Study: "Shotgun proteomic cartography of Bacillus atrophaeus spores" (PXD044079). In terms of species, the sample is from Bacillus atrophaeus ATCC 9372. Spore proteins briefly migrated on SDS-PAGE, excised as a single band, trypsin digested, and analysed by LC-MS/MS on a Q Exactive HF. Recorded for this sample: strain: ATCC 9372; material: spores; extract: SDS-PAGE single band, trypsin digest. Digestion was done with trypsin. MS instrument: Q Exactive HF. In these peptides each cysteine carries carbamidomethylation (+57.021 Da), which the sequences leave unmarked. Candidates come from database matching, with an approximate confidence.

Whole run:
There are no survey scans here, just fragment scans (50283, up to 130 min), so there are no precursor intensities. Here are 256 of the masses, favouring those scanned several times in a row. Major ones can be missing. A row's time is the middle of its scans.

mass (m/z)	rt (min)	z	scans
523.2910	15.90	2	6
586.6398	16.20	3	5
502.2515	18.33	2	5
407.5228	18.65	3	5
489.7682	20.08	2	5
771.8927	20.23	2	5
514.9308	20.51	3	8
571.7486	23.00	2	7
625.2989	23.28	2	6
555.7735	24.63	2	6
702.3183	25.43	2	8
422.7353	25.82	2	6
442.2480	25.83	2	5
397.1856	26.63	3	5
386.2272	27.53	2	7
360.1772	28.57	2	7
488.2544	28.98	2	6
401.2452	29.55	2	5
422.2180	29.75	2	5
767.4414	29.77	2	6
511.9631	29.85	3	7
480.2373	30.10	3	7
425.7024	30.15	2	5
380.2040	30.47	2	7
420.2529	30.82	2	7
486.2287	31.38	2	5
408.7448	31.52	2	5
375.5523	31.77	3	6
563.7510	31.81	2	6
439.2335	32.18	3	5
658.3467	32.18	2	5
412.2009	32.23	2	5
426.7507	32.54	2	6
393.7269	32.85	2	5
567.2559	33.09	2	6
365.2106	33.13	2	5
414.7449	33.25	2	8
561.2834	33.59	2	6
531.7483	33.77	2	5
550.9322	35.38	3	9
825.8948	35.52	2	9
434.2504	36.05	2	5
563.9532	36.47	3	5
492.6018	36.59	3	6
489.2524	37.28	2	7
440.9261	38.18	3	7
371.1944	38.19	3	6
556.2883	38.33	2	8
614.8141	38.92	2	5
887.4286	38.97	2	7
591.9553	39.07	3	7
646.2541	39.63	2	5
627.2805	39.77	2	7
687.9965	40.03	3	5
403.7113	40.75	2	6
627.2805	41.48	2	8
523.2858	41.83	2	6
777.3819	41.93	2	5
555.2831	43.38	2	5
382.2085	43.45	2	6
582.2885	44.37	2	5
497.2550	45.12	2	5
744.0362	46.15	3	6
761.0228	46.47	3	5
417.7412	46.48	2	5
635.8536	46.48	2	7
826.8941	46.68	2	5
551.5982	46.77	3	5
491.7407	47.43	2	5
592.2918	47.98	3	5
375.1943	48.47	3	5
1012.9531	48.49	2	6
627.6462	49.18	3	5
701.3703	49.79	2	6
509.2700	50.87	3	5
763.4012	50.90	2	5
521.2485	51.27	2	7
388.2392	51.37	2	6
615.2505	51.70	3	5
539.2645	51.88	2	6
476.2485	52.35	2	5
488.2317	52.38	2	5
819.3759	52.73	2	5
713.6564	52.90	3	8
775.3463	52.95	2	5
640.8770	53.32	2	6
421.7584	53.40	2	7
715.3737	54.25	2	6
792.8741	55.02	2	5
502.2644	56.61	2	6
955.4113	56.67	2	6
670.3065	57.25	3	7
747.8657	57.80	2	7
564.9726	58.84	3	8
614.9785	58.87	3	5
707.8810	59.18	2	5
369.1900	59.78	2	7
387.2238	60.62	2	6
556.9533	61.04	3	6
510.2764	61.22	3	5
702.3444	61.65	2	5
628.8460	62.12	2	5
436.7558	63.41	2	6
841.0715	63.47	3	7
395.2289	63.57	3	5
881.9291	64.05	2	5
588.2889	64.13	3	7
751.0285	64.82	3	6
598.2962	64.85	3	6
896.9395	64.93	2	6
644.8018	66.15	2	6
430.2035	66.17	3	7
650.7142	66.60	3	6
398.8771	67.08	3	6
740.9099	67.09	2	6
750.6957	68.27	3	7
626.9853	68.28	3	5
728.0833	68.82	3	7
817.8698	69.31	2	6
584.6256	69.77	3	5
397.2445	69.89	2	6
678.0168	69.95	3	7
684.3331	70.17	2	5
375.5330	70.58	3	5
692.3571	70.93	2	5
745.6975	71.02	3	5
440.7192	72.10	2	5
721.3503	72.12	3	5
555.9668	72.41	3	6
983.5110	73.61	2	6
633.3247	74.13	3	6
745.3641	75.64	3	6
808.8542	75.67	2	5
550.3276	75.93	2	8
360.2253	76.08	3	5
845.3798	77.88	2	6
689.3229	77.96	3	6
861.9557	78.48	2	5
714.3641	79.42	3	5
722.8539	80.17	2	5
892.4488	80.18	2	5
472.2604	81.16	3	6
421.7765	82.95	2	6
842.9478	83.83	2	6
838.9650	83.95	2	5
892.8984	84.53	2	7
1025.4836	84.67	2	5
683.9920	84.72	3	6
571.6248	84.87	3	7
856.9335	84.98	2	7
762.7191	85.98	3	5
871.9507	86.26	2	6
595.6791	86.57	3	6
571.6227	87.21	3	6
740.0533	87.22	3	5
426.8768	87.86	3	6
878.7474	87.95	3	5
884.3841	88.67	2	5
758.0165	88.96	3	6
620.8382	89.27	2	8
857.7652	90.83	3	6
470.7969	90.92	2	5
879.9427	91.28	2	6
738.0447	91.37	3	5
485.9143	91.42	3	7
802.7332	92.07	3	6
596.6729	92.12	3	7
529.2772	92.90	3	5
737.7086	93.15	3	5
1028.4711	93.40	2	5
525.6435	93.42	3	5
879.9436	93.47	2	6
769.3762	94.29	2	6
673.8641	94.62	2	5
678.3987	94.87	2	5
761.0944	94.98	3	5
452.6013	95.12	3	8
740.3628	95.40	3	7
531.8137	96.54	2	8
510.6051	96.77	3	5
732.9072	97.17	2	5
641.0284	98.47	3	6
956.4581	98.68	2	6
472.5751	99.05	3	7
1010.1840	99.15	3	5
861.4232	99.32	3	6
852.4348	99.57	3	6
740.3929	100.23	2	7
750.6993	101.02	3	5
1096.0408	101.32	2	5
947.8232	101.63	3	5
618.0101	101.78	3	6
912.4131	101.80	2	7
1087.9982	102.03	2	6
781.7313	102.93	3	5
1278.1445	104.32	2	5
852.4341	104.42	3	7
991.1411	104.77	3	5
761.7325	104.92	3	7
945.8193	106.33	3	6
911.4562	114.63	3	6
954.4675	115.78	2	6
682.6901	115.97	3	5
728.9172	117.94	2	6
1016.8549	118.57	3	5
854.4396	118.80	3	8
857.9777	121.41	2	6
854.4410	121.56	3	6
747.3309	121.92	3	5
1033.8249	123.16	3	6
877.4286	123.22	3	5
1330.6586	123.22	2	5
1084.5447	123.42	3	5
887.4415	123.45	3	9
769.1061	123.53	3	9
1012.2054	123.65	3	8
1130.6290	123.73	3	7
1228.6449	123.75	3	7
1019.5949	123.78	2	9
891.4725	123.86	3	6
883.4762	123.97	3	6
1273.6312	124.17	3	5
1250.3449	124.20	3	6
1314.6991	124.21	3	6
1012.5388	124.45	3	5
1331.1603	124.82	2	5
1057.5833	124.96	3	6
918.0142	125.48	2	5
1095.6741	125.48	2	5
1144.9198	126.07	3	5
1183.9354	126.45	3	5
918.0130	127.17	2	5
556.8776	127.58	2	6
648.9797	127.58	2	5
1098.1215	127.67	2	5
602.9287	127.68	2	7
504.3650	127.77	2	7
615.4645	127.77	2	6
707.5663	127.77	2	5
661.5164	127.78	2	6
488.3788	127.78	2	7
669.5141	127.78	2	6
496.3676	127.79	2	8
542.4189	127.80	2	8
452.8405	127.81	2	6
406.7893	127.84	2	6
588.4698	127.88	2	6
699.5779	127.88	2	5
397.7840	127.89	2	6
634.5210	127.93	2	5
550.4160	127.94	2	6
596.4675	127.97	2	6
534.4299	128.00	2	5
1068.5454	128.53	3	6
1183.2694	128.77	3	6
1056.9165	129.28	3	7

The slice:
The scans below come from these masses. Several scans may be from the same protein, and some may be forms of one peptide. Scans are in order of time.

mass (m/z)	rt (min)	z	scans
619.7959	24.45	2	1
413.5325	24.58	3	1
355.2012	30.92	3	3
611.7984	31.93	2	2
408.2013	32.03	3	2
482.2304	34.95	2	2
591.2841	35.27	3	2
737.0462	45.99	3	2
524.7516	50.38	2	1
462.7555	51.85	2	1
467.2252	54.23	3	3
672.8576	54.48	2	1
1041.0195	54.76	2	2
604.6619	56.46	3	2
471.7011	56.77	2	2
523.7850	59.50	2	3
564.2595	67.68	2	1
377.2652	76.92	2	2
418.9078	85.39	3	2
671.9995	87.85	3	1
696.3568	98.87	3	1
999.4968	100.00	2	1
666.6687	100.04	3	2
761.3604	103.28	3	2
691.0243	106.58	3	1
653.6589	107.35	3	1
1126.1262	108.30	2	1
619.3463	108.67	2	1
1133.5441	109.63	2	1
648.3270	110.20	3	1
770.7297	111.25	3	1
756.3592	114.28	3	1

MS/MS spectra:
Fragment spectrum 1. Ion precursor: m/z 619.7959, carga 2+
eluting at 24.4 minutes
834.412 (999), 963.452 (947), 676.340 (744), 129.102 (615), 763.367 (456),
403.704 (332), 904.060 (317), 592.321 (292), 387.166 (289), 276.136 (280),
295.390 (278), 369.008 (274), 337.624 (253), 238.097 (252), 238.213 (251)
Candidate: M(+15.99)KEASPEQFR, high, 90%
Protein: Metal-dependent carboxypeptidase (BATR1942_08895, A0ABN3ZD92)
Explained peaks: b2 at 276.136; b3-H2O at 387.166; y5 at 676.340; y6 at 763.367; y7 at 834.412; y8 at 963.452

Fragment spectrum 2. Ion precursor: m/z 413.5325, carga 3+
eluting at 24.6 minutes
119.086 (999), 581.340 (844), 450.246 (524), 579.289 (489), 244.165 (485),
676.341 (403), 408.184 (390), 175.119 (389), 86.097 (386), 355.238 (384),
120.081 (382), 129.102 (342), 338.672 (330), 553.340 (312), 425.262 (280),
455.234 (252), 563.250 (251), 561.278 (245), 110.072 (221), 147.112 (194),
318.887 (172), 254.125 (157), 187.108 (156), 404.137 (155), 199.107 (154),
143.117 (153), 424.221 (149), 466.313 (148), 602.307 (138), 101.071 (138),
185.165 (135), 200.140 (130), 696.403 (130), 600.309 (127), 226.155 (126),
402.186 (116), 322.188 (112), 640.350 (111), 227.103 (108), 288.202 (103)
Candidate: M(+15.99)KEASPEQFR, very high, 99%
Protein: Metal-dependent carboxypeptidase (BATR1942_08895, A0ABN3ZD92)
Explained peaks: Imm-Q at 101.071; Imm-F at 120.081; y1 at 175.119; y2 at 322.188; y5 2+ at 338.672; y3 at 450.246; y4-H2O at 561.278; b5 at 563.250; y4 at 579.289; y5 at 676.341

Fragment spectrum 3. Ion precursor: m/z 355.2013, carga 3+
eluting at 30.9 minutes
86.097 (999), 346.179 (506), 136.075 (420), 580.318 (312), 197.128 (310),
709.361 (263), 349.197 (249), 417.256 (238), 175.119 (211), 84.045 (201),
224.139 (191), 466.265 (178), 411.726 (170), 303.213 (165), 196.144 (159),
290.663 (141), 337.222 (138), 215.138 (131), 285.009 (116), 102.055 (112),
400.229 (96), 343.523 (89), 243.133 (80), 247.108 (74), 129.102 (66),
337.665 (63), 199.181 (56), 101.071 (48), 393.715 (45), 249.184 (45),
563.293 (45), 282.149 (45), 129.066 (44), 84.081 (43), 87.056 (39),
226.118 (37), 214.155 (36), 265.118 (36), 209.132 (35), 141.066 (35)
Candidate: QLIEYNKR, very high, 99%
Protein: Metal-dependent carboxypeptidase (BATR1942_08895, A0ABN3ZD92)
Explained peaks: Imm-E-H2O at 84.045; Imm-K-NH3 at 84.081; Imm-L/I at 86.097; Imm-N at 87.056; a1 at 101.071; Imm-E at 102.055; Imm-Y at 136.075; y1 at 175.119; y3 2+ at 209.132; a2 at 214.155; int. IE-CO at 215.138; b2-H2O at 224.139; int. IE at 243.133; y4-NH3 2+ at 282.149; y4 2+ at 290.663; y2 at 303.213; b3-H2O at 337.222; y5-H2O 2+ at 346.179; p-H2O 3+ at 349.197; y3-NH3 at 400.229; y6 2+ at 411.726; y3 at 417.256; b4-H2O at 466.265; y4-NH3 at 563.293; y4 at 580.318; y5 at 709.361

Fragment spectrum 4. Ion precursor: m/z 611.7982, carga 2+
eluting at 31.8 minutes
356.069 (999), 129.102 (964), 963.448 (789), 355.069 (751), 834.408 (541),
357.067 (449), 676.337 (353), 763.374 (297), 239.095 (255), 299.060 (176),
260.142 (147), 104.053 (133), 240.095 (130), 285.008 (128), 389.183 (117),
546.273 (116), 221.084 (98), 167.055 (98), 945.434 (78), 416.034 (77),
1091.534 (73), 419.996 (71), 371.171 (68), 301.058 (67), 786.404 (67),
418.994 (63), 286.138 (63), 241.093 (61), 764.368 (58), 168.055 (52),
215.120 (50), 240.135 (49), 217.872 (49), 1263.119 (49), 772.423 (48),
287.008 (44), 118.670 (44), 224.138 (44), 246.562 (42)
Relative to scan 1, this peptide measures about 16.00 Da lighter. Shared peaks include scan 1's y5, y6, y7 and y8. Shifted by that mass: that scan's b2 to 260.142.
Candidate: MKEASPEQFR, very high, 99%
Protein: Metal-dependent carboxypeptidase (BATR1942_08895, A0ABN3ZD92)
Explained peaks: Imm-M at 104.053; b2 at 260.142; b3-H2O at 371.171; b3 at 389.183; y9 2+ at 546.273; y5 at 676.337; y6 at 763.374; y7 at 834.408; y8-H2O at 945.434; y8 at 963.448; y9 at 1091.534

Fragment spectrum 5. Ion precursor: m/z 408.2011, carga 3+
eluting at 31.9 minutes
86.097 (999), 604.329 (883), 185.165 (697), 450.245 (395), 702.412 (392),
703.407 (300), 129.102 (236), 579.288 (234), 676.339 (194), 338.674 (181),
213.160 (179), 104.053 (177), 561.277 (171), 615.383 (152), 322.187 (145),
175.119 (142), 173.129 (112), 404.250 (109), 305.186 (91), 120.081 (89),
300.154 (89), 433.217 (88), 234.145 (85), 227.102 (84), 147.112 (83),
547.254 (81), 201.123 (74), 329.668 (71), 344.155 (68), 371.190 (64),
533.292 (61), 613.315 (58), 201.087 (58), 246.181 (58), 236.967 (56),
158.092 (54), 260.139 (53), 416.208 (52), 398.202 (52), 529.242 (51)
Against scan 2, the neutral mass is about 15.99 Da lighter. Recurring here: that scan's y1, y2, y3, y4, y5 and y5 2+. Moved by the same mass: that scan's b5 to 547.254.
Candidate: MKEASPEQFR, very high, 99%
Protein: Metal-dependent carboxypeptidase (BATR1942_08895, A0ABN3ZD92)
Explained peaks: Imm-M at 104.053; Imm-F at 120.081; y1-NH3 at 158.092; y1 at 175.119; b2 at 260.139; y2 at 322.187; y5-H2O 2+ at 329.668; y5 2+ at 338.674; y3-NH3 at 433.217; y3 at 450.245; b5-H2O at 529.242; b5 at 547.254; y4-H2O at 561.277; y4 at 579.288; y5 at 676.339

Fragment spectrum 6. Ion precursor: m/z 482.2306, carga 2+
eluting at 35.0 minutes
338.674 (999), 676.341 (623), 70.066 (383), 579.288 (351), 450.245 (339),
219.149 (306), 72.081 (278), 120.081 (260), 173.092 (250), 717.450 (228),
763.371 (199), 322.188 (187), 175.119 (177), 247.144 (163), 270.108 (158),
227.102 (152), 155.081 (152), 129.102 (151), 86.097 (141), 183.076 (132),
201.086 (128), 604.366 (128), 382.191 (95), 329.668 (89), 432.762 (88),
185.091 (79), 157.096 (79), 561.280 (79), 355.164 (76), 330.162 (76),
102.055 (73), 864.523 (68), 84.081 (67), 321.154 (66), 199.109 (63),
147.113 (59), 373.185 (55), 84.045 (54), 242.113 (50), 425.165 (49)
Against scan 5, the neutral mass is about 259.13 Da lighter. The peaks in common include scan 5's y1, y2, y3, y4, y5 and y5 2+.
Candidate: EASPEQFR, very high, 99%
Protein: Metal-dependent carboxypeptidase (BATR1942_08895, A0ABN3ZD92)
Explained peaks: Imm-P at 70.066; Imm-E-H2O at 84.045; a1 at 102.055; Imm-F at 120.081; int. SP-CO at 157.096; a2 at 173.092; y1 at 175.119; b2-H2O at 183.076; int. SP at 185.091; int. PE-CO at 199.109; b2 at 201.086; int. PE at 227.102; b3-H2O at 270.108; y2 at 322.188; y5-H2O 2+ at 329.668; y5-NH3 2+ at 330.162; y5 2+ at 338.674; int. PEQ at 355.164; y6-H2O 2+ at 373.185; y6 2+ at 382.191; y3 at 450.245; y4-H2O at 561.280; y4 at 579.288; y5 at 676.341; y6 at 763.371

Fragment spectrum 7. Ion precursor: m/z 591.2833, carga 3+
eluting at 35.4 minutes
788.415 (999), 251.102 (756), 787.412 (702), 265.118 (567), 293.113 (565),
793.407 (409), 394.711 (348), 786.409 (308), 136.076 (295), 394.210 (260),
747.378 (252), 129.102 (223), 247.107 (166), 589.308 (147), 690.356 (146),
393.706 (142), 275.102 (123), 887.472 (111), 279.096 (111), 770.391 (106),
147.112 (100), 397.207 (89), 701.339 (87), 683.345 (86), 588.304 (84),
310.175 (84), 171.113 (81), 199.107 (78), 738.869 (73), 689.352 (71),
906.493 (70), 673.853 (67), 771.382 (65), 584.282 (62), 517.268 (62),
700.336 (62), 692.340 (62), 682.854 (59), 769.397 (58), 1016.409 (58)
Candidate: DYEENSKIPEKEYK, high, 90%
Protein: Metal-dependent carboxypeptidase (BATR1942_08895, A0ABN3ZD92)
Explained peaks: y1-H2O at 129.102; Imm-Y at 136.076; y1 at 147.112; a2 at 251.102; b2 at 279.096; y2 at 310.175; y6 2+ at 397.207; y11-H2O 2+ at 673.853; y11 2+ at 682.854; y12-NH3 2+ at 738.869; y12 2+ at 747.378; y6 at 793.407; y7 at 906.493

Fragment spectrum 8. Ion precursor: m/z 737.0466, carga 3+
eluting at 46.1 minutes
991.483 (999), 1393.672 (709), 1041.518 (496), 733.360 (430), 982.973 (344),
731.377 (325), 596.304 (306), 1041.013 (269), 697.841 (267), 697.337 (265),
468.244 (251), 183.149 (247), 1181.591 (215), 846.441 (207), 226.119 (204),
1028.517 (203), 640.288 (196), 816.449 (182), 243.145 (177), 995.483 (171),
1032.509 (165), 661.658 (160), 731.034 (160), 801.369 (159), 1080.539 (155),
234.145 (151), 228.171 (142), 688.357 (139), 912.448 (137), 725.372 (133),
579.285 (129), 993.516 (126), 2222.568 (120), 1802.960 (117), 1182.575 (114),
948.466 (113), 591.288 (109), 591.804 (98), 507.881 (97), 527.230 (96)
Candidate: KVSASTNKPDTSFIHQSFSK, very high, 99%
Protein: Metal-dependent carboxypeptidase (BATR1942_08895, A0ABN3ZD92)
Explained peaks: b2 at 228.171; y2 at 234.145; int. NK at 243.145; y4 at 468.244; y5-NH3 at 579.285; y5 at 596.304; b7 at 688.357; y12 2+ at 697.337; y12 2+ isotope at 697.841; p-H2O 3+ at 731.034; p-NH3 3+ at 731.377; y6 at 733.360; b8 at 816.449; y7 at 846.441; y16 2+ at 912.448; y18-NH3 2+ at 982.973; y18 2+ at 991.483; y8 at 993.516; b10 at 1028.517; y19-NH3 2+ at 1032.509; y19 2+ at 1041.013; y19 2+ isotope at 1041.518; y9 at 1080.539; y10 at 1181.591; y12 at 1393.672

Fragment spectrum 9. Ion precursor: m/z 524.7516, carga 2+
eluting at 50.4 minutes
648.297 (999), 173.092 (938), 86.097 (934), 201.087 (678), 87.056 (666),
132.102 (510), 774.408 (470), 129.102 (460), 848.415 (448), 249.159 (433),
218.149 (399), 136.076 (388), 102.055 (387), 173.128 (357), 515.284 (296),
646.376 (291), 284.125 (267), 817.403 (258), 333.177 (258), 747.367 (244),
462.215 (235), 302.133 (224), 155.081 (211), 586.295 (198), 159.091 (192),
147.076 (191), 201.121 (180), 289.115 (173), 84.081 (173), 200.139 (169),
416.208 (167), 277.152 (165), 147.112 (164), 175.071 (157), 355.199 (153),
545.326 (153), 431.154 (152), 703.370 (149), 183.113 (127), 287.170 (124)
Candidate: AETVWEDAK, very high, 99%
Protein: Metal-dependent carboxypeptidase (BATR1942_08895, A0ABN3ZD92)
Explained peaks: Imm-K-NH3 at 84.081; Imm-E at 102.055; y1-H2O at 129.102; y1 at 147.112; Imm-W at 159.091; a2 at 173.092; y2-H2O at 200.139; b2 at 201.087; y2-NH3 at 201.121; y2 at 218.149; b3-H2O at 284.125; b3 at 302.133; y3 at 333.177; int. WED at 431.154; y4 at 462.215; y5 at 648.297; y6 at 747.367; y7 at 848.415

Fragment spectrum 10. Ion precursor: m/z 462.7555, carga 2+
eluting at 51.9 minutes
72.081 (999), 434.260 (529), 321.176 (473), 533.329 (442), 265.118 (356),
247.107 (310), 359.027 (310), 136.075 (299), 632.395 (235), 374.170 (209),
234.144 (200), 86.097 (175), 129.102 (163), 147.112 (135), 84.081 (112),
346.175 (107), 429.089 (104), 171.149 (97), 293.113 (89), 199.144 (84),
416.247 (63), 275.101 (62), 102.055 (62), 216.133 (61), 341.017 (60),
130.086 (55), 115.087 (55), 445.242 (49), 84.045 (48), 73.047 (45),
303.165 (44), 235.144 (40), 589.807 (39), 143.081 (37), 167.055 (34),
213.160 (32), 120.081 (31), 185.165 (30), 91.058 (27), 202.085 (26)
Candidate: EYVVLSSK, very high, 99%
Protein: Metal-dependent carboxypeptidase (BATR1942_08895, A0ABN3ZD92)
Explained peaks: Imm-V at 72.081; Imm-E-H2O at 84.045; Imm-K-NH3 at 84.081; Imm-L/I at 86.097; a1 at 102.055; y1-H2O at 129.102; y1-NH3 at 130.086; Imm-Y at 136.075; y1 at 147.112; int. VV-CO at 171.149; int. VL-CO at 185.165; int. VV at 199.144; int. VL at 213.160; y2-H2O at 216.133; y2 at 234.144; a2 at 265.118; b2-H2O at 275.101; b2 at 293.113; y3-H2O at 303.165; y3 at 321.176; b3-H2O at 374.170; y4-H2O at 416.247; y4 at 434.260; y5 at 533.329; y6 at 632.395

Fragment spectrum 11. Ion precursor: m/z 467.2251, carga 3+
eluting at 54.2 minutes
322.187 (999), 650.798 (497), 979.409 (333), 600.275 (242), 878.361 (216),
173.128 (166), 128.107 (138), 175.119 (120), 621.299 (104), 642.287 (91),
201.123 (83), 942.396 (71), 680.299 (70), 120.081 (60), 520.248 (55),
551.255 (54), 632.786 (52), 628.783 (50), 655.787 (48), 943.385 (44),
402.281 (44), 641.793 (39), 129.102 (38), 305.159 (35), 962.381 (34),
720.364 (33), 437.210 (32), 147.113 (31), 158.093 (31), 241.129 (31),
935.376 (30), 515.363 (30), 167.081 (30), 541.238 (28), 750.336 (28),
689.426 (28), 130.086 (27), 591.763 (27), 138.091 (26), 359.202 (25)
Candidate: VTTRFDENDFR, very high, 99%
Protein: Metal-dependent carboxypeptidase (BATR1942_08895, A0ABN3ZD92)
Explained peaks: Imm-F at 120.081; y1-NH3 at 158.093; a2 at 173.128; y1 at 175.119; b2 at 201.123; y2-NH3 at 305.159; y2 at 322.187; int. TTR at 359.202; y3 at 437.210; int. TRFD at 520.248; y8-NH3 2+ at 541.238; y4 at 551.255; y9-NH3 2+ at 591.763; y9 2+ at 600.275; y10-H2O 2+ at 641.793; y10-NH3 2+ at 642.287; y10 2+ at 650.798; y5 at 680.299; b6 at 720.364; y7 at 942.396

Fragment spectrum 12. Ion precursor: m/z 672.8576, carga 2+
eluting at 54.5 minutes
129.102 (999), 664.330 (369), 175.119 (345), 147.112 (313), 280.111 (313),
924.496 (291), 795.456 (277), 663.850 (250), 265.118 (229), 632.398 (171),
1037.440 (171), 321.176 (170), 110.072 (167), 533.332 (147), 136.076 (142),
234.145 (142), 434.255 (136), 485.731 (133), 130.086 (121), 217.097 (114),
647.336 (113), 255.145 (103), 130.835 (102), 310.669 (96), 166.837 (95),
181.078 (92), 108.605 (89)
Relative to scan 10, this peptide measures about 420.20 Da heavier. Recurring here: scan 10's y1, y2, y3, y4, y5 and y6.
Candidate: EYKEYVVLSSK, very high, 99%
Protein: Metal-dependent carboxypeptidase (BATR1942_08895, A0ABN3ZD92)
Explained peaks: y1-H2O at 129.102; y1-NH3 at 130.086; Imm-Y at 136.076; y1 at 147.112; y2 at 234.145; a2 at 265.118; y3 at 321.176; y4 at 434.255; y5 at 533.332; y6 at 632.398; p-H2O 2+ at 663.850; p-NH3 2+ at 664.330; y7 at 795.456; y8 at 924.496

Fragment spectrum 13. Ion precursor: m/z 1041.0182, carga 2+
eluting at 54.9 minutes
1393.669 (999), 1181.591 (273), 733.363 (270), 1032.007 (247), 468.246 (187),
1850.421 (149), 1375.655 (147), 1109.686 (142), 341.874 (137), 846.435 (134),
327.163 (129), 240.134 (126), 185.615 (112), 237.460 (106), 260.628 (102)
Relative to scan 8, this peptide measures about 128.10 Da lighter. Recurring here: that scan's y4, y6, y7, y10 and y12.
Candidate: VSASTNKPDTSFIHQSFSK, high, 90%
Protein: Metal-dependent carboxypeptidase (BATR1942_08895, A0ABN3ZD92)
Explained peaks: b3-H2O at 240.134; b4-H2O at 327.163; y4 at 468.246; y6 at 733.363; y7 at 846.435; p-H2O 2+ at 1032.007; y10 at 1181.591; y12-H2O at 1375.655; y12 at 1393.669

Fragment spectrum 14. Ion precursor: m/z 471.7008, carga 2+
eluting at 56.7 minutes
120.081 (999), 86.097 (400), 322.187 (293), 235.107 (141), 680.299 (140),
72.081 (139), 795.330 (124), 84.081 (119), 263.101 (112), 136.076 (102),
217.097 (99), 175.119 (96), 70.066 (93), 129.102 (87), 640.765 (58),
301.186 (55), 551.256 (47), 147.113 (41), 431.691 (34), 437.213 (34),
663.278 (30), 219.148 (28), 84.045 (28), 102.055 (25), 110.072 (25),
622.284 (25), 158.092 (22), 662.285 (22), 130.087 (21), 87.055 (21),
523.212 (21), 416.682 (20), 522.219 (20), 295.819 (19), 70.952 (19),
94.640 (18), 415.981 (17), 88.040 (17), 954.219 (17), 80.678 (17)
Compared with scan 11, this peptide measures about 457.27 Da lighter. The peaks in common include that scan's y1, y2, y3, y4 and y5. Moved by the same mass: scan 11's b6 to 263.101 (b2 here).
Candidate: FDENDFR, very high, 99%
Protein: Metal-dependent carboxypeptidase (BATR1942_08895, A0ABN3ZD92)
Explained peaks: Imm-E-H2O at 84.045; Imm-N at 87.055; Imm-D at 88.040; Imm-E at 102.055; Imm-F at 120.081; y1-NH3 at 158.092; y1 at 175.119; a2 at 235.107; b2 at 263.101; y2 at 322.187; y3 at 437.213; y4 at 551.256; y5-H2O at 662.285; y5-NH3 at 663.278; y5 at 680.299; y6 at 795.330

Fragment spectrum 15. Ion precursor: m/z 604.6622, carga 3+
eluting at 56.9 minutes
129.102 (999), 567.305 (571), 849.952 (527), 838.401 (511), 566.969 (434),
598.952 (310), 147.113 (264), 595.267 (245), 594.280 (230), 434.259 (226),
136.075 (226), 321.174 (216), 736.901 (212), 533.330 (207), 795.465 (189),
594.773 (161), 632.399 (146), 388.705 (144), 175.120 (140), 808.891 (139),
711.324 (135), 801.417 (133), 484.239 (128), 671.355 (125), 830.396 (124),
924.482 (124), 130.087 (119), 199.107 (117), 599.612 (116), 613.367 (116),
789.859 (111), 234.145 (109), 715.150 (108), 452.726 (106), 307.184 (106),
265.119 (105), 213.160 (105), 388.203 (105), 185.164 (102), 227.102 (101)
Compared with scan 12, the neutral mass is about 467.26 Da heavier. The peaks in common include that scan's y1, y2, y3, y4, y5, y6 and y7.
Candidate: IPEKEYKEYVVLSSK, very high, 99%
Protein: Metal-dependent carboxypeptidase (BATR1942_08895, A0ABN3ZD92)
Explained peaks: y1-H2O at 129.102; y1-NH3 at 130.087; Imm-Y at 136.075; y1 at 147.113; y2 at 234.145; y3 at 321.174; y4 at 434.259; int. PEKE at 484.239; y5 at 533.330; y14 3+ at 566.969; y14 3+ isotope at 567.305; y6 at 632.399; y12 2+ at 736.901; y7 at 795.465; y13 2+ at 801.417; y14 2+ at 849.952

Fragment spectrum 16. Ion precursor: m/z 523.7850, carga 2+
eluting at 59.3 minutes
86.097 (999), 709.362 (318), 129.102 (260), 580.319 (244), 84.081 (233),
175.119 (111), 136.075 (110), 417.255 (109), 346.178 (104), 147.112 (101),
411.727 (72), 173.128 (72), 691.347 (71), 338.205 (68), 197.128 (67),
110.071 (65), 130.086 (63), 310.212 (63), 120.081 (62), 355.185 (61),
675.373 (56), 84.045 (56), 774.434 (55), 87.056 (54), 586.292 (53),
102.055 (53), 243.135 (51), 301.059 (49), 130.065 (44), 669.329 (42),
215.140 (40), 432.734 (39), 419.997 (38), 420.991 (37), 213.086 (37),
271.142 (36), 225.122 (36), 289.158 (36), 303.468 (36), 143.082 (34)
Relative to scan 3, this peptide measures about 17.03 Da lighter. Shared peaks include that scan's y1, y3, y4, y5 and y6 2+.
Candidate: (-17.03)-QLIEYNKR, very high, 99%
Protein: Metal-dependent carboxypeptidase (BATR1942_08895, A0ABN3ZD92)
Explained peaks: a1 at 84.045; Imm-K-NH3 at 84.081; Imm-L/I at 86.097; Imm-N at 87.056; Imm-E at 102.055; Imm-Y at 136.075; y1 at 175.119; a2 at 197.128; int. IE-CO at 215.140; b2 at 225.122; int. IE at 243.135; a3 at 310.212; b3 at 338.205; y5-H2O 2+ at 346.178; y5 2+ at 355.185; y6 2+ at 411.727; y3 at 417.255; y4 at 580.319; y5-H2O at 691.347; y5 at 709.362

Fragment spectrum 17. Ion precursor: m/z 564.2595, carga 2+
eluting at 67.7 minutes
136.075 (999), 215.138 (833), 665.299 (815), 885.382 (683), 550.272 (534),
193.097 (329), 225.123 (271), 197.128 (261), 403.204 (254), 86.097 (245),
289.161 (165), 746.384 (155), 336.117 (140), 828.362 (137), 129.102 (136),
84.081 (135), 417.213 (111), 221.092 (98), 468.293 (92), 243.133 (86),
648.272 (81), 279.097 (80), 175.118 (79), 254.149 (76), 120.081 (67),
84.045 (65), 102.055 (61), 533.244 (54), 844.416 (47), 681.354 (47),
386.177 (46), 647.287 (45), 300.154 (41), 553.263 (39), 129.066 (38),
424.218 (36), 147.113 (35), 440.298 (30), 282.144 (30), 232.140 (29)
Candidate: ELGYDFNGGR, very high, 99%
Protein: Metal-dependent carboxypeptidase (BATR1942_08895, A0ABN3ZD92)
Explained peaks: Imm-E-H2O at 84.045; Imm-L/I at 86.097; a1 at 102.055; Imm-F at 120.081; Imm-Y at 136.075; y1 at 175.118; int. GY-CO at 193.097; a2 at 215.138; int. GY at 221.092; b2-H2O at 225.123; y2 at 232.140; b2 at 243.133; int. YD at 279.097; b3-H2O at 282.144; y3 at 289.161; b3 at 300.154; int. GYD at 336.117; y4-NH3 at 386.177; y4 at 403.204; y5-NH3 at 533.244; y5 at 550.272; y6-H2O at 647.287; y6-NH3 at 648.272; y6 at 665.299; y7 at 828.362; y8 at 885.382

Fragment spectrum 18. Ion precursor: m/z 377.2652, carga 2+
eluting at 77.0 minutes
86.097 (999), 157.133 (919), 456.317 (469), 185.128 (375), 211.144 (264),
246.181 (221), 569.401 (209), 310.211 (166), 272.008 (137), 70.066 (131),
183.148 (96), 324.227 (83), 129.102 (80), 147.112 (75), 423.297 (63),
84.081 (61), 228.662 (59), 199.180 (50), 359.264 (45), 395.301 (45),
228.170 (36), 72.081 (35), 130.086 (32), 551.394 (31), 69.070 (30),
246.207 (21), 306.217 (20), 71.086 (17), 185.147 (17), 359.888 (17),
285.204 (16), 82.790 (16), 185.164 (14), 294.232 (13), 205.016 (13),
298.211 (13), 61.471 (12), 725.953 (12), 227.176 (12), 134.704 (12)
Candidate: AIIPLVK, very high, 99%
Protein: Metal-dependent carboxypeptidase (BATR1942_08895, A0ABN3ZD92)
Explained peaks: Imm-P at 70.066; Imm-V at 72.081; Imm-K-NH3 at 84.081; Imm-L/I at 86.097; y1-H2O at 129.102; y1-NH3 at 130.086; y1 at 147.112; a2 at 157.133; int. IP-CO at 183.148; b2 at 185.128; int. II-CO at 199.180; int. IP at 211.144; int. II at 227.176; y2-H2O at 228.170; y4 2+ at 228.662; y2 at 246.181; y5 2+ at 285.204; b3 at 298.211; int. PLV at 310.211; int. IIP at 324.227; y3 at 359.264; int. IPLV at 423.297; y4 at 456.317; y5 at 569.401

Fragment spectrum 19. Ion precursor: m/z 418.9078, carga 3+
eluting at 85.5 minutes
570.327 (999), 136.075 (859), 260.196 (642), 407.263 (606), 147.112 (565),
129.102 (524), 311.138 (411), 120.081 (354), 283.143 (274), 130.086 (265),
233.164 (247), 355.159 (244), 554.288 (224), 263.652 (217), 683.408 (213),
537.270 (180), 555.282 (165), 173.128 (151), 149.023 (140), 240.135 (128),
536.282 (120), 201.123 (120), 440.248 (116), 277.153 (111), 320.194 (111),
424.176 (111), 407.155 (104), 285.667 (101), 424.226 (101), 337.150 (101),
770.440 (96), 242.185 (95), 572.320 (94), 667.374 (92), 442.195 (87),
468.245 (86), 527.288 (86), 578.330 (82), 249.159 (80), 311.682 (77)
Candidate: QKDLSLYFLK, very high, 99%
Protein: Metal-dependent carboxypeptidase (BATR1942_08895, A0ABN3ZD92)
Explained peaks: b2-H2O 2+ at 120.081; y1-H2O at 129.102; y1-NH3 at 130.086; Imm-Y at 136.075; y1 at 147.112; int. LS-CO at 173.128; int. LS at 201.123; b2-NH3 at 240.135; y2-H2O at 242.185; y2 at 260.196; y4-NH3 2+ at 277.153; int. YF-CO at 283.143; y4 2+ at 285.667; int. YF at 311.138; b3-NH3 at 355.159; y3 at 407.263; b4-NH3 at 468.245; b5-H2O at 554.288; y4 at 570.327; b6-H2O at 667.374; y5 at 683.408; y6 at 770.440

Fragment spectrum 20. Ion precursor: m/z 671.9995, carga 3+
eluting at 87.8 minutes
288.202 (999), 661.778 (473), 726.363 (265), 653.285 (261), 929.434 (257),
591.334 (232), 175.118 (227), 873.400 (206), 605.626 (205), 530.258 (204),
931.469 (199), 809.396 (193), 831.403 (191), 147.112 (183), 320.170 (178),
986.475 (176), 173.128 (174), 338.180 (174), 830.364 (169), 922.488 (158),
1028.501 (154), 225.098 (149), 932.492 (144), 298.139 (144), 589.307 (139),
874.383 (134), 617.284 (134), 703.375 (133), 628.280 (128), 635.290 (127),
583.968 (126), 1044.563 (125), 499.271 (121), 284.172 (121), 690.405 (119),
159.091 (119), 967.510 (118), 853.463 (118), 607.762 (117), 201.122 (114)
Candidate: ISHYEEAVVLM(+15.99)HWDLR, very high, 99%
Protein: Metal-dependent carboxypeptidase (BATR1942_08895, A0ABN3ZD92)
Explained peaks: Imm-W at 159.091; a2 at 173.128; y1 at 175.118; b2 at 201.122; int. SH at 225.098; y2 at 288.202; b3-H2O at 320.170; b3 at 338.180; y4 at 589.307; y5 at 726.363; y6-CH4SO at 809.396; b7 at 830.364; y6 at 873.400; y7-CH4SO at 922.488; b8 at 929.434; y7 at 986.475; b9 at 1028.501

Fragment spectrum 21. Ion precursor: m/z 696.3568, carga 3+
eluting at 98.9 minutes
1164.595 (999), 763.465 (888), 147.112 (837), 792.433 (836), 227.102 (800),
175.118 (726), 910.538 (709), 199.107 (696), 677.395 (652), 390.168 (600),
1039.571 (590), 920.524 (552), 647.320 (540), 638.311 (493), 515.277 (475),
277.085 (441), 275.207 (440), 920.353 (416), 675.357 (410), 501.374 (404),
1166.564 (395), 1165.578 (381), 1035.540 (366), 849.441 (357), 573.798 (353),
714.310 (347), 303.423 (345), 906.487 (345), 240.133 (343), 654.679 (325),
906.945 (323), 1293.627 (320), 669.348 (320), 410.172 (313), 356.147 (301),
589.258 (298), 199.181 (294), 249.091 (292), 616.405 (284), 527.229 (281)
Candidate: M(+15.99)ELHTYEKEFFDLLKK, very high, 99%
Protein: Metal-dependent carboxypeptidase (BATR1942_08895, A0ABN3ZD92)
Explained peaks: y1 at 147.112; a2 at 249.091; y2 at 275.207; b2 at 277.085; b3 at 390.168; int. FFD at 410.172; y4 at 501.374; b4 at 527.229; b9 2+ at 589.258; y5 at 616.405; y6 at 763.465; y13 2+ at 849.441; b14 2+ at 906.945; y7 at 910.538; y8 at 1039.571

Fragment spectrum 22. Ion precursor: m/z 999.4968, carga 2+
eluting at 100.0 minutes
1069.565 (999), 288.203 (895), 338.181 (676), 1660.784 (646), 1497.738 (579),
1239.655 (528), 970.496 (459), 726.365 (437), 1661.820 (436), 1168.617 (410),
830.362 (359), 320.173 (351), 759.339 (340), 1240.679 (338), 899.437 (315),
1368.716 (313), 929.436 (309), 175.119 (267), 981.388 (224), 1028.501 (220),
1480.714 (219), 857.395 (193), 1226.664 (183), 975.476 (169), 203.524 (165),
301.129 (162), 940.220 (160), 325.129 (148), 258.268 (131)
Compared with scan 20, the neutral mass is about 16.00 Da lighter. Shared peaks include that scan's b3, b7, b8, b9, y1, y2 and y5. Moved by the same mass: scan 20's y6 to 857.395, y7 to 970.496.
Candidate: ISHYEEAVVLMHWDLR, very high, 99%
Protein: Metal-dependent carboxypeptidase (BATR1942_08895, A0ABN3ZD92)
Explained peaks: y1 at 175.119; y2 at 288.203; int. HY at 301.129; b3-H2O at 320.173; b3 at 338.181; y5 at 726.365; b6 at 759.339; b7 at 830.362; y6 at 857.395; y14 2+ at 899.437; b8 at 929.436; y7 at 970.496; b9 at 1028.501; y8 at 1069.565; y9 at 1168.617; y10 at 1239.655; y11 at 1368.716; y12-NH3 at 1480.714; y12 at 1497.738; y13 at 1660.784

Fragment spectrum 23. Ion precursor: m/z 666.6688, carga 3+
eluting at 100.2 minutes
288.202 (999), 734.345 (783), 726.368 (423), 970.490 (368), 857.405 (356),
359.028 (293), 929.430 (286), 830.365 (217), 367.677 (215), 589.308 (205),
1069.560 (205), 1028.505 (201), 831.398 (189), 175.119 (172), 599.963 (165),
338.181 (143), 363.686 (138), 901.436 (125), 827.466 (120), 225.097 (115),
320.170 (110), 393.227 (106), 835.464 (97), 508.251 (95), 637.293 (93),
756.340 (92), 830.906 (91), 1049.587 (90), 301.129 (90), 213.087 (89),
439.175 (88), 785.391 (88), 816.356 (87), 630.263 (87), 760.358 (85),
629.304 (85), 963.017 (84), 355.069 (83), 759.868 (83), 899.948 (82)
The same neutral mass as scan 22, at another charge and at about the same time. Shared peaks include scan 22's b8, b9, y1, y2, y5, y6, y7 and y8.
Candidate: ISHYEEAVVLMHWDLR, very high, 99%
Protein: Metal-dependent carboxypeptidase (BATR1942_08895, A0ABN3ZD92)
Explained peaks: y1 at 175.119; int. SH at 225.097; y2 at 288.202; int. HY at 301.129; b3-H2O at 320.170; b3 at 338.181; y5 2+ at 363.686; y4 at 589.308; y14 3+ at 599.963; y5 at 726.368; b7 at 830.365; y13 2+ at 830.906; y6 at 857.405; a8 at 901.436; b8 at 929.430; y7 at 970.490; b9 at 1028.505; y8 at 1069.560

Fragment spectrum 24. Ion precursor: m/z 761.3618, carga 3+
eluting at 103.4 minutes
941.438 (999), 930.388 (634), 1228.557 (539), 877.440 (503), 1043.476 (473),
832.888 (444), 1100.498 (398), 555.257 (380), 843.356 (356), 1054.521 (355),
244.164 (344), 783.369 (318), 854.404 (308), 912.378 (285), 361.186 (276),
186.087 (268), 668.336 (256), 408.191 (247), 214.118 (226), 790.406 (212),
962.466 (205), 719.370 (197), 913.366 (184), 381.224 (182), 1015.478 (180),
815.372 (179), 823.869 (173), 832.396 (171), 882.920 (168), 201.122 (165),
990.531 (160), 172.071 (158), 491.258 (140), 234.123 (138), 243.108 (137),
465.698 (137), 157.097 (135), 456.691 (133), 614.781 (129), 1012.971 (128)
Candidate: NGAEDRAESIGQLSADIFNM(+15.99)K, very high, 99%
Protein: Metal-dependent carboxypeptidase (BATR1942_08895, A0ABN3ZD92)
Explained peaks: b2 at 172.071; int. GQ at 186.087; int. SI at 201.122; b3 at 243.108; y3 at 408.191; b9-H2O 2+ at 456.691; b9 2+ at 465.698; y4-CH4SO at 491.258; y4 at 555.257; b12 2+ at 614.781; y5 at 668.336; y6-CH4SO at 719.370; y6 at 783.369; y7-CH4SO at 790.406; b8 at 843.356; y7 at 854.404; y8-CH4SO at 877.440; b9-H2O at 912.378; b9-NH3 at 913.366; b9 at 930.388; y8 at 941.438; a10 at 1015.478; b10 at 1043.476; y9 at 1054.521; b11 at 1100.498; b12 at 1228.557

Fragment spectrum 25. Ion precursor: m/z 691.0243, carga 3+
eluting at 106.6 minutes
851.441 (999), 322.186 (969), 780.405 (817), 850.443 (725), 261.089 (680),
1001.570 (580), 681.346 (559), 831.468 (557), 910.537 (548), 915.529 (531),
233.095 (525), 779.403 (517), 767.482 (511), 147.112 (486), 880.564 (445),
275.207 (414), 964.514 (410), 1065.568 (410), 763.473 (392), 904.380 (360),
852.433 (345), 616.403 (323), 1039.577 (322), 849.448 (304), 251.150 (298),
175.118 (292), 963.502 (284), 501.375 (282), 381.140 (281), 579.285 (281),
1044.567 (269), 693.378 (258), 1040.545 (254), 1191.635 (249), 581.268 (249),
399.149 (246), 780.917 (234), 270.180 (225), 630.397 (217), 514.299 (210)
Relative to scan 21, the neutral mass is about 16.00 Da lighter. Shared peaks include scan 21's y1, y2, y4, y5, y6, y7, y8 and y13 2+. Moved by the same mass, divided by the ion's charge: scan 21's b2 to 261.089, b9 2+ to 581.268.
Candidate: MELHTYEKEFFDLLKK, very high, 99%
Protein: Metal-dependent carboxypeptidase (BATR1942_08895, A0ABN3ZD92)
Explained peaks: y1 at 147.112; a2 at 233.095; b2 at 261.089; y2 at 275.207; y4 at 501.375; b9 2+ at 581.268; y5 at 616.403; y6 at 763.473; y12 2+ at 780.917; y13 2+ at 849.448; b7 at 904.380; y7 at 910.537; y8 at 1039.577
Probably mixed in: LIRDGIVIFEGEVDVLKR (3+), giving y1 at 175.118; b8 at 880.564; y8 at 915.529; y9 at 1044.567; y10 at 1191.635

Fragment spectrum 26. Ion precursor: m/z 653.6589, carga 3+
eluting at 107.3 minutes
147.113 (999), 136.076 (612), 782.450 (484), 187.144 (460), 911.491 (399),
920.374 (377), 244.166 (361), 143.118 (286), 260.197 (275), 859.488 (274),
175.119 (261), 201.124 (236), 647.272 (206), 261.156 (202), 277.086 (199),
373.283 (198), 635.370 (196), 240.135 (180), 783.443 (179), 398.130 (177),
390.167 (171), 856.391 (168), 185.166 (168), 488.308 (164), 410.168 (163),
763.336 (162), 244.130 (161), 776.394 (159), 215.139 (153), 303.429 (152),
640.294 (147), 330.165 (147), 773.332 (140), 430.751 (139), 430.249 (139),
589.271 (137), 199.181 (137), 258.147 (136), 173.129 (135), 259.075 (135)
Against scan 21, the neutral mass is about 128.09 Da lighter. The peaks in common include that scan's b2, b3, b9 2+ and y1. Moved by the same mass: scan 21's y4 to 373.283 (y3 here), y5 to 488.308 (y4 here), y6 to 635.370 (y5 here), y7 to 782.450 (y6 here), y8 to 911.491 (y7 here).
Candidate: M(+15.99)ELHTYEKEFFDLLK, very high, 99%
Protein: Metal-dependent carboxypeptidase (BATR1942_08895, A0ABN3ZD92)
Explained peaks: Imm-Y at 136.076; y1 at 147.113; y3 2+ at 187.144; int. EK-H2O at 240.135; int. EK at 258.147; b2-H2O at 259.075; y2 at 260.197; b2 at 277.086; y3 at 373.283; b3 at 390.167; int. FFD at 410.168; y4 at 488.308; b9 2+ at 589.271; y5 at 635.370; b6-H2O at 773.332; y12-H2O 2+ at 776.394; y6 at 782.450; y7 at 911.491; b7 at 920.374

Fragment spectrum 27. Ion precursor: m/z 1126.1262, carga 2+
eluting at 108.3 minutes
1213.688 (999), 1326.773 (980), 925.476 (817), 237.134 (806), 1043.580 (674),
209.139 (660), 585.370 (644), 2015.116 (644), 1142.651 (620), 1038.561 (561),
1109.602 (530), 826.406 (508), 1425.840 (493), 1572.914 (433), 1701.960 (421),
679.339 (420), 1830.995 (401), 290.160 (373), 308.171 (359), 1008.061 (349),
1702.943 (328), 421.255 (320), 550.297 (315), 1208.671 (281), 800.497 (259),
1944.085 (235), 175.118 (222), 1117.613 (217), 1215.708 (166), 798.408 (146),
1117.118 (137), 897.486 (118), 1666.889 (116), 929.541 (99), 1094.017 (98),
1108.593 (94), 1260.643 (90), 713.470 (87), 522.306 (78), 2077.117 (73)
Candidate: HVALEEFVLAVNESKPSLIR, very high, 99%
Protein: Metal-dependent carboxypeptidase (BATR1942_08895, A0ABN3ZD92)
Explained peaks: y1 at 175.118; a2 at 209.139; b2 at 237.134; b3-H2O at 290.160; b3 at 308.171; b4 at 421.255; a5 at 522.306; b5 at 550.297; y5 at 585.370; b6 at 679.339; y6 at 713.470; a7 at 798.408; y7 at 800.497; b7 at 826.406; a8 at 897.486; b8 at 925.476; y8 at 929.541; y18 2+ at 1008.061; b9 at 1038.561; y9 at 1043.580; b10 at 1109.602; p-H2O 2+ at 1117.118; p-NH3 2+ at 1117.613; y10 at 1142.651; b11 at 1208.671; y11 at 1213.688; y12 at 1326.773; y13 at 1425.840; y14 at 1572.914; b15 at 1666.889; y15 at 1701.960; y16 at 1830.995; y17 at 1944.085; y18 at 2015.116; b19 at 2077.117

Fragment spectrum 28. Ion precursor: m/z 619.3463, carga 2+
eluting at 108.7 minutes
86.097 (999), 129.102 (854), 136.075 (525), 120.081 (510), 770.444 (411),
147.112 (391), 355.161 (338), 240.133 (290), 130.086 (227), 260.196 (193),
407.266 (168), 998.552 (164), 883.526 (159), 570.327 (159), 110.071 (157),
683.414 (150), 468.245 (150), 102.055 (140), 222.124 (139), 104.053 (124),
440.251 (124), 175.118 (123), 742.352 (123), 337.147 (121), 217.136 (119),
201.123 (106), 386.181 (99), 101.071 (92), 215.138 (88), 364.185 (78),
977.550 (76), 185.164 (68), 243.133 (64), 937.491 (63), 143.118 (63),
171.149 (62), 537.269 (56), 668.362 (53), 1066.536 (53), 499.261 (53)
Relative to scan 19, the neutral mass is about 17.02 Da lighter. The peaks in common include scan 19's y1, y2, y3, y4, y5 and y6.
Candidate: (-17.03)-QKDLSLYFLK, very high, 99%
Protein: Metal-dependent carboxypeptidase (BATR1942_08895, A0ABN3ZD92)
Explained peaks: Imm-L/I at 86.097; Imm-Q at 101.071; Imm-F at 120.081; y1-H2O at 129.102; y1-NH3 at 130.086; Imm-Y at 136.075; y1 at 147.112; int. LS at 201.123; b2-H2O at 222.124; b2 at 240.133; y2 at 260.196; b3-H2O at 337.147; b3 at 355.161; int. SLY at 364.185; y3 at 407.266; a4 at 440.251; b4 at 468.245; b5-H2O at 537.269; y4 at 570.327; b6 at 668.362; y5 at 683.414; y6 at 770.444; y7 at 883.526; y8 at 998.552

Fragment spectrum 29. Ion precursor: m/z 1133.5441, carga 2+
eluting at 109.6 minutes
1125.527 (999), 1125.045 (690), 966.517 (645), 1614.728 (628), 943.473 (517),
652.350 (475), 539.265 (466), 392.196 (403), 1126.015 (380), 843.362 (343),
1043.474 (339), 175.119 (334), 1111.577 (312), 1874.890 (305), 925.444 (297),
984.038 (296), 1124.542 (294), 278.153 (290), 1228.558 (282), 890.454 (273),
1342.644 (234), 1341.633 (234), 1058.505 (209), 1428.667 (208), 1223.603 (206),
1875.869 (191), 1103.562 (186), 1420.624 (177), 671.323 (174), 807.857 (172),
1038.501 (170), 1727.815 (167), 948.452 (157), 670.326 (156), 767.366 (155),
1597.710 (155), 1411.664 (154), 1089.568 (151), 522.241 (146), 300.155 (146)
Against scan 24, this peptide measures about 15.99 Da lighter. Recurring here: that scan's b8, b10 and b12. Shifted by that mass: that scan's y3 to 392.196, y4 to 539.265, y5 to 652.350, y6 to 767.366, y8 to 925.444.
Candidate: NGAEDRAESIGQLSADIFNMK, very high, 99%
Protein: Metal-dependent carboxypeptidase (BATR1942_08895, A0ABN3ZD92)
Explained peaks: y2 at 278.153; int. ADI at 300.155; y3 at 392.196; b10 2+ at 522.241; y4 at 539.265; y5 at 652.350; b13 2+ at 671.323; y6 at 767.366; b8 at 843.362; y16 2+ at 890.454; y8 at 925.444; b10 at 1043.474; p-H2O 2+ at 1124.542; p-H2O 2+ isotope at 1125.045; y11 at 1223.603; b12 at 1228.558; b13 at 1341.633; b13 isotope at 1342.644; b14 at 1428.667; b16-NH3 at 1597.710; b16 at 1614.728; b17 at 1727.815; b18 at 1874.890

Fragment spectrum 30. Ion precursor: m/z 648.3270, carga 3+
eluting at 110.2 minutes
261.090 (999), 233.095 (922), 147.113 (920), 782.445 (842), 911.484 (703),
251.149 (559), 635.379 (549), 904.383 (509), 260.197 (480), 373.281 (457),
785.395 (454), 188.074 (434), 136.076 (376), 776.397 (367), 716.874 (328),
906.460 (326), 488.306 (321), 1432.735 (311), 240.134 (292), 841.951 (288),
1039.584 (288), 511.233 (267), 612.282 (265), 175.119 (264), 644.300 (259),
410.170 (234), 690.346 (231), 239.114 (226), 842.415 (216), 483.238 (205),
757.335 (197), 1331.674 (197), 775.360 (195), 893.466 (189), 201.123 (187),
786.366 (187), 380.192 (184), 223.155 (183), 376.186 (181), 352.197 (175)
Against scan 26, the neutral mass is about 16.00 Da lighter. The peaks in common include scan 26's y1, y2, y3, y4, y5, y6 and y7. Shifted by that mass: scan 26's b2 to 261.090, b7 to 904.383.
Candidate: MELHTYEKEFFDLLK, very high, 99%
Protein: Metal-dependent carboxypeptidase (BATR1942_08895, A0ABN3ZD92)
Explained peaks: Imm-Y at 136.076; y1 at 147.113; int. LH-CO at 223.155; a2 at 233.095; int. HT at 239.114; int. LH at 251.149; y2 at 260.197; b2 at 261.090; int. LHT at 352.197; y3 at 373.281; int. FDL at 376.186; int. ELH at 380.192; int. FFD at 410.170; a4 at 483.238; y4 at 488.306; b4 at 511.233; b5 at 612.282; y5 at 635.379; y11 2+ at 716.874; b6-H2O at 757.335; y12-H2O 2+ at 776.397; y6 at 782.445; y12 2+ at 785.395; y13 2+ at 841.951; y7-H2O at 893.466; b7 at 904.383; y14 2+ at 906.460; y7 at 911.484; y8 at 1039.584; y10 at 1331.674; y11 at 1432.735

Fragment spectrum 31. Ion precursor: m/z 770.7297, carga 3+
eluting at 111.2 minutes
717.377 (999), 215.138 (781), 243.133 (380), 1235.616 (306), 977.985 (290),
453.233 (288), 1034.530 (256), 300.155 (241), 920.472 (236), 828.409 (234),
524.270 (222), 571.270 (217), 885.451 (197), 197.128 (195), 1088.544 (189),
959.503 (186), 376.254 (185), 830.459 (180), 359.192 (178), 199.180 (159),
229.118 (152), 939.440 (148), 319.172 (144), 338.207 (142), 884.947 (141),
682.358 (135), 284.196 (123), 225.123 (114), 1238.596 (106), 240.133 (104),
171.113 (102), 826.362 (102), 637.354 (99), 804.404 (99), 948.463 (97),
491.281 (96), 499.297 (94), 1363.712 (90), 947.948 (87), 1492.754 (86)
Candidate: ELLDALYEKFEELPEDTKK, very high, 99%
Protein: Metal-dependent carboxypeptidase (BATR1942_08895, A0ABN3ZD92)
Explained peaks: a2 at 215.138; b2-H2O at 225.123; int. LD at 229.118; b2 at 243.133; int. LDA at 300.155; b3-H2O at 338.207; y6 2+ at 359.192; y3 at 376.254; b4-H2O at 453.233; y4 at 491.281; b5-H2O at 524.270; int. PEDTK at 571.270; b6-H2O at 637.354; y11 2+ at 682.358; y6 at 717.377; y13 2+ at 828.409; y7 at 830.459; y14 2+ at 884.947; y14 2+ isotope at 885.451; y15 2+ at 920.472; y8 at 959.503; y16 2+ at 977.985; y17 2+ at 1034.530; y9 at 1088.544; y10 at 1235.616; y11 at 1363.712; y12 at 1492.754

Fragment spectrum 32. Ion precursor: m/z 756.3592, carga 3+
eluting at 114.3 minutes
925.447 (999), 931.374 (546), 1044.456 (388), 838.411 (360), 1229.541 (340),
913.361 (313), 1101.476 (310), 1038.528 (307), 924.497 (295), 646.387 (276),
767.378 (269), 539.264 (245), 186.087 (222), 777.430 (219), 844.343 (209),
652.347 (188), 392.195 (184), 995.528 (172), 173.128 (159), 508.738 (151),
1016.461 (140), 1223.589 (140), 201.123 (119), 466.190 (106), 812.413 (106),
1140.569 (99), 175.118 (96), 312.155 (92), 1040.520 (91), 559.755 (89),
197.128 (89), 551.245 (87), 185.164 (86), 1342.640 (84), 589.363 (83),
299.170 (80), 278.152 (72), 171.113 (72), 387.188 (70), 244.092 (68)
Against scan 29, this peptide measures about 0.98 Da heavier. The peaks in common include scan 29's y2, y3, y4, y5, y6 and y8. Moved by the same mass: scan 29's b8 to 844.343, b10 to 1044.456, b12 to 1229.541.
Candidate: N(+0.98)GAEDRAESIGQLSADIFNMK, high, 95%
Protein: Metal-dependent carboxypeptidase (BATR1942_08895, A0ABN3ZD92)
Explained peaks: int. IG at 171.113; int. SI-CO at 173.128; int. GQ at 186.087; int. SI at 201.123; b3 at 244.092; y2 at 278.152; int. IGQ at 299.170; int. ESIG at 387.188; y3 at 392.195; b9 2+ at 466.190; y4 at 539.264; b11 2+ at 551.245; y5 at 652.347; y6 at 767.378; y15 2+ at 812.413; y7 at 838.411; b8 at 844.343; b9-H2O at 913.361; y8 at 925.447; b9 at 931.374; a10 at 1016.461; y9 at 1038.528; b10 at 1044.456; b11 at 1101.476; b12 at 1229.541

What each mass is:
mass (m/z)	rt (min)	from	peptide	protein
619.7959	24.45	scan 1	M(+15.99)KEASPEQFR	Metal-dependent carboxypeptidase (A0ABN3ZD92)
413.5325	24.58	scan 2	M(+15.99)KEASPEQFR	Metal-dependent carboxypeptidase (A0ABN3ZD92)
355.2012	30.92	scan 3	QLIEYNKR	Metal-dependent carboxypeptidase (A0ABN3ZD92)
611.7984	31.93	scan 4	MKEASPEQFR	Metal-dependent carboxypeptidase (A0ABN3ZD92)
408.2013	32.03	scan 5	MKEASPEQFR	Metal-dependent carboxypeptidase (A0ABN3ZD92)
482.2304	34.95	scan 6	EASPEQFR	Metal-dependent carboxypeptidase (A0ABN3ZD92)
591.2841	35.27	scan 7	DYEENSKIPEKEYK	Metal-dependent carboxypeptidase (A0ABN3ZD92)
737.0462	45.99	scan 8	KVSASTNKPDTSFIHQSFSK	Metal-dependent carboxypeptidase (A0ABN3ZD92)
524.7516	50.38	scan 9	AETVWEDAK	Metal-dependent carboxypeptidase (A0ABN3ZD92)
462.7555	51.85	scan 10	EYVVLSSK	Metal-dependent carboxypeptidase (A0ABN3ZD92)
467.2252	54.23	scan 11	VTTRFDENDFR	Metal-dependent carboxypeptidase (A0ABN3ZD92)
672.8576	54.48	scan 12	EYKEYVVLSSK	Metal-dependent carboxypeptidase (A0ABN3ZD92)
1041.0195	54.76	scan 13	VSASTNKPDTSFIHQSFSK	Metal-dependent carboxypeptidase (A0ABN3ZD92)
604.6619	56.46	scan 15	IPEKEYKEYVVLSSK	Metal-dependent carboxypeptidase (A0ABN3ZD92)
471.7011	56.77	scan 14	FDENDFR	Metal-dependent carboxypeptidase (A0ABN3ZD92)
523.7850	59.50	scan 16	(-17.03)-QLIEYNKR	Metal-dependent carboxypeptidase (A0ABN3ZD92)
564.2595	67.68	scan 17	ELGYDFNGGR	Metal-dependent carboxypeptidase (A0ABN3ZD92)
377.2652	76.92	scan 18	AIIPLVK	Metal-dependent carboxypeptidase (A0ABN3ZD92)
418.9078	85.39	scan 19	QKDLSLYFLK	Metal-dependent carboxypeptidase (A0ABN3ZD92)
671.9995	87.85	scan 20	ISHYEEAVVLM(+15.99)HWDLR	Metal-dependent carboxypeptidase (A0ABN3ZD92)
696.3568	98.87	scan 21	M(+15.99)ELHTYEKEFFDLLKK	Metal-dependent carboxypeptidase (A0ABN3ZD92)
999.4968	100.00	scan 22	ISHYEEAVVLMHWDLR	Metal-dependent carboxypeptidase (A0ABN3ZD92)
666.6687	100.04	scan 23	ISHYEEAVVLMHWDLR	Metal-dependent carboxypeptidase (A0ABN3ZD92)
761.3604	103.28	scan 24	NGAEDRAESIGQLSADIFNM(+15.99)K	Metal-dependent carboxypeptidase (A0ABN3ZD92)
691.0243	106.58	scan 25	MELHTYEKEFFDLLKK	Metal-dependent carboxypeptidase (A0ABN3ZD92)
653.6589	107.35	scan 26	M(+15.99)ELHTYEKEFFDLLK	Metal-dependent carboxypeptidase (A0ABN3ZD92)
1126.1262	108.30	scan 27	HVALEEFVLAVNESKPSLIR	Metal-dependent carboxypeptidase (A0ABN3ZD92)
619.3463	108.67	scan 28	(-17.03)-QKDLSLYFLK	Metal-dependent carboxypeptidase (A0ABN3ZD92)
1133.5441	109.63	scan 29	NGAEDRAESIGQLSADIFNMK	Metal-dependent carboxypeptidase (A0ABN3ZD92)
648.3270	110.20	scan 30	MELHTYEKEFFDLLK	Metal-dependent carboxypeptidase (A0ABN3ZD92)
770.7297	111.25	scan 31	ELLDALYEKFEELPEDTKK	Metal-dependent carboxypeptidase (A0ABN3ZD92)
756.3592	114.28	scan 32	N(+0.98)GAEDRAESIGQLSADIFNMK	Metal-dependent carboxypeptidase (A0ABN3ZD92)

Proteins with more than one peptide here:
- Scans 1, 2, 3, 4, 5, 6, 7, 8, 9, 10, 11, 12, 13, 14, 15, 16, 17, 18, 19, 20, 21, 22, 23, 24, 25, 26, 27, 28, 29, 30, 31 and 32: 21 peptides of Metal-dependent carboxypeptidase (BATR1942_08895, A0ABN3ZD92). These scans cover residues 1-32, 38-58, 65-83, 91-121, 135-142, 180-206, 209-228, 247-257 and 319-348 of its 501 residues.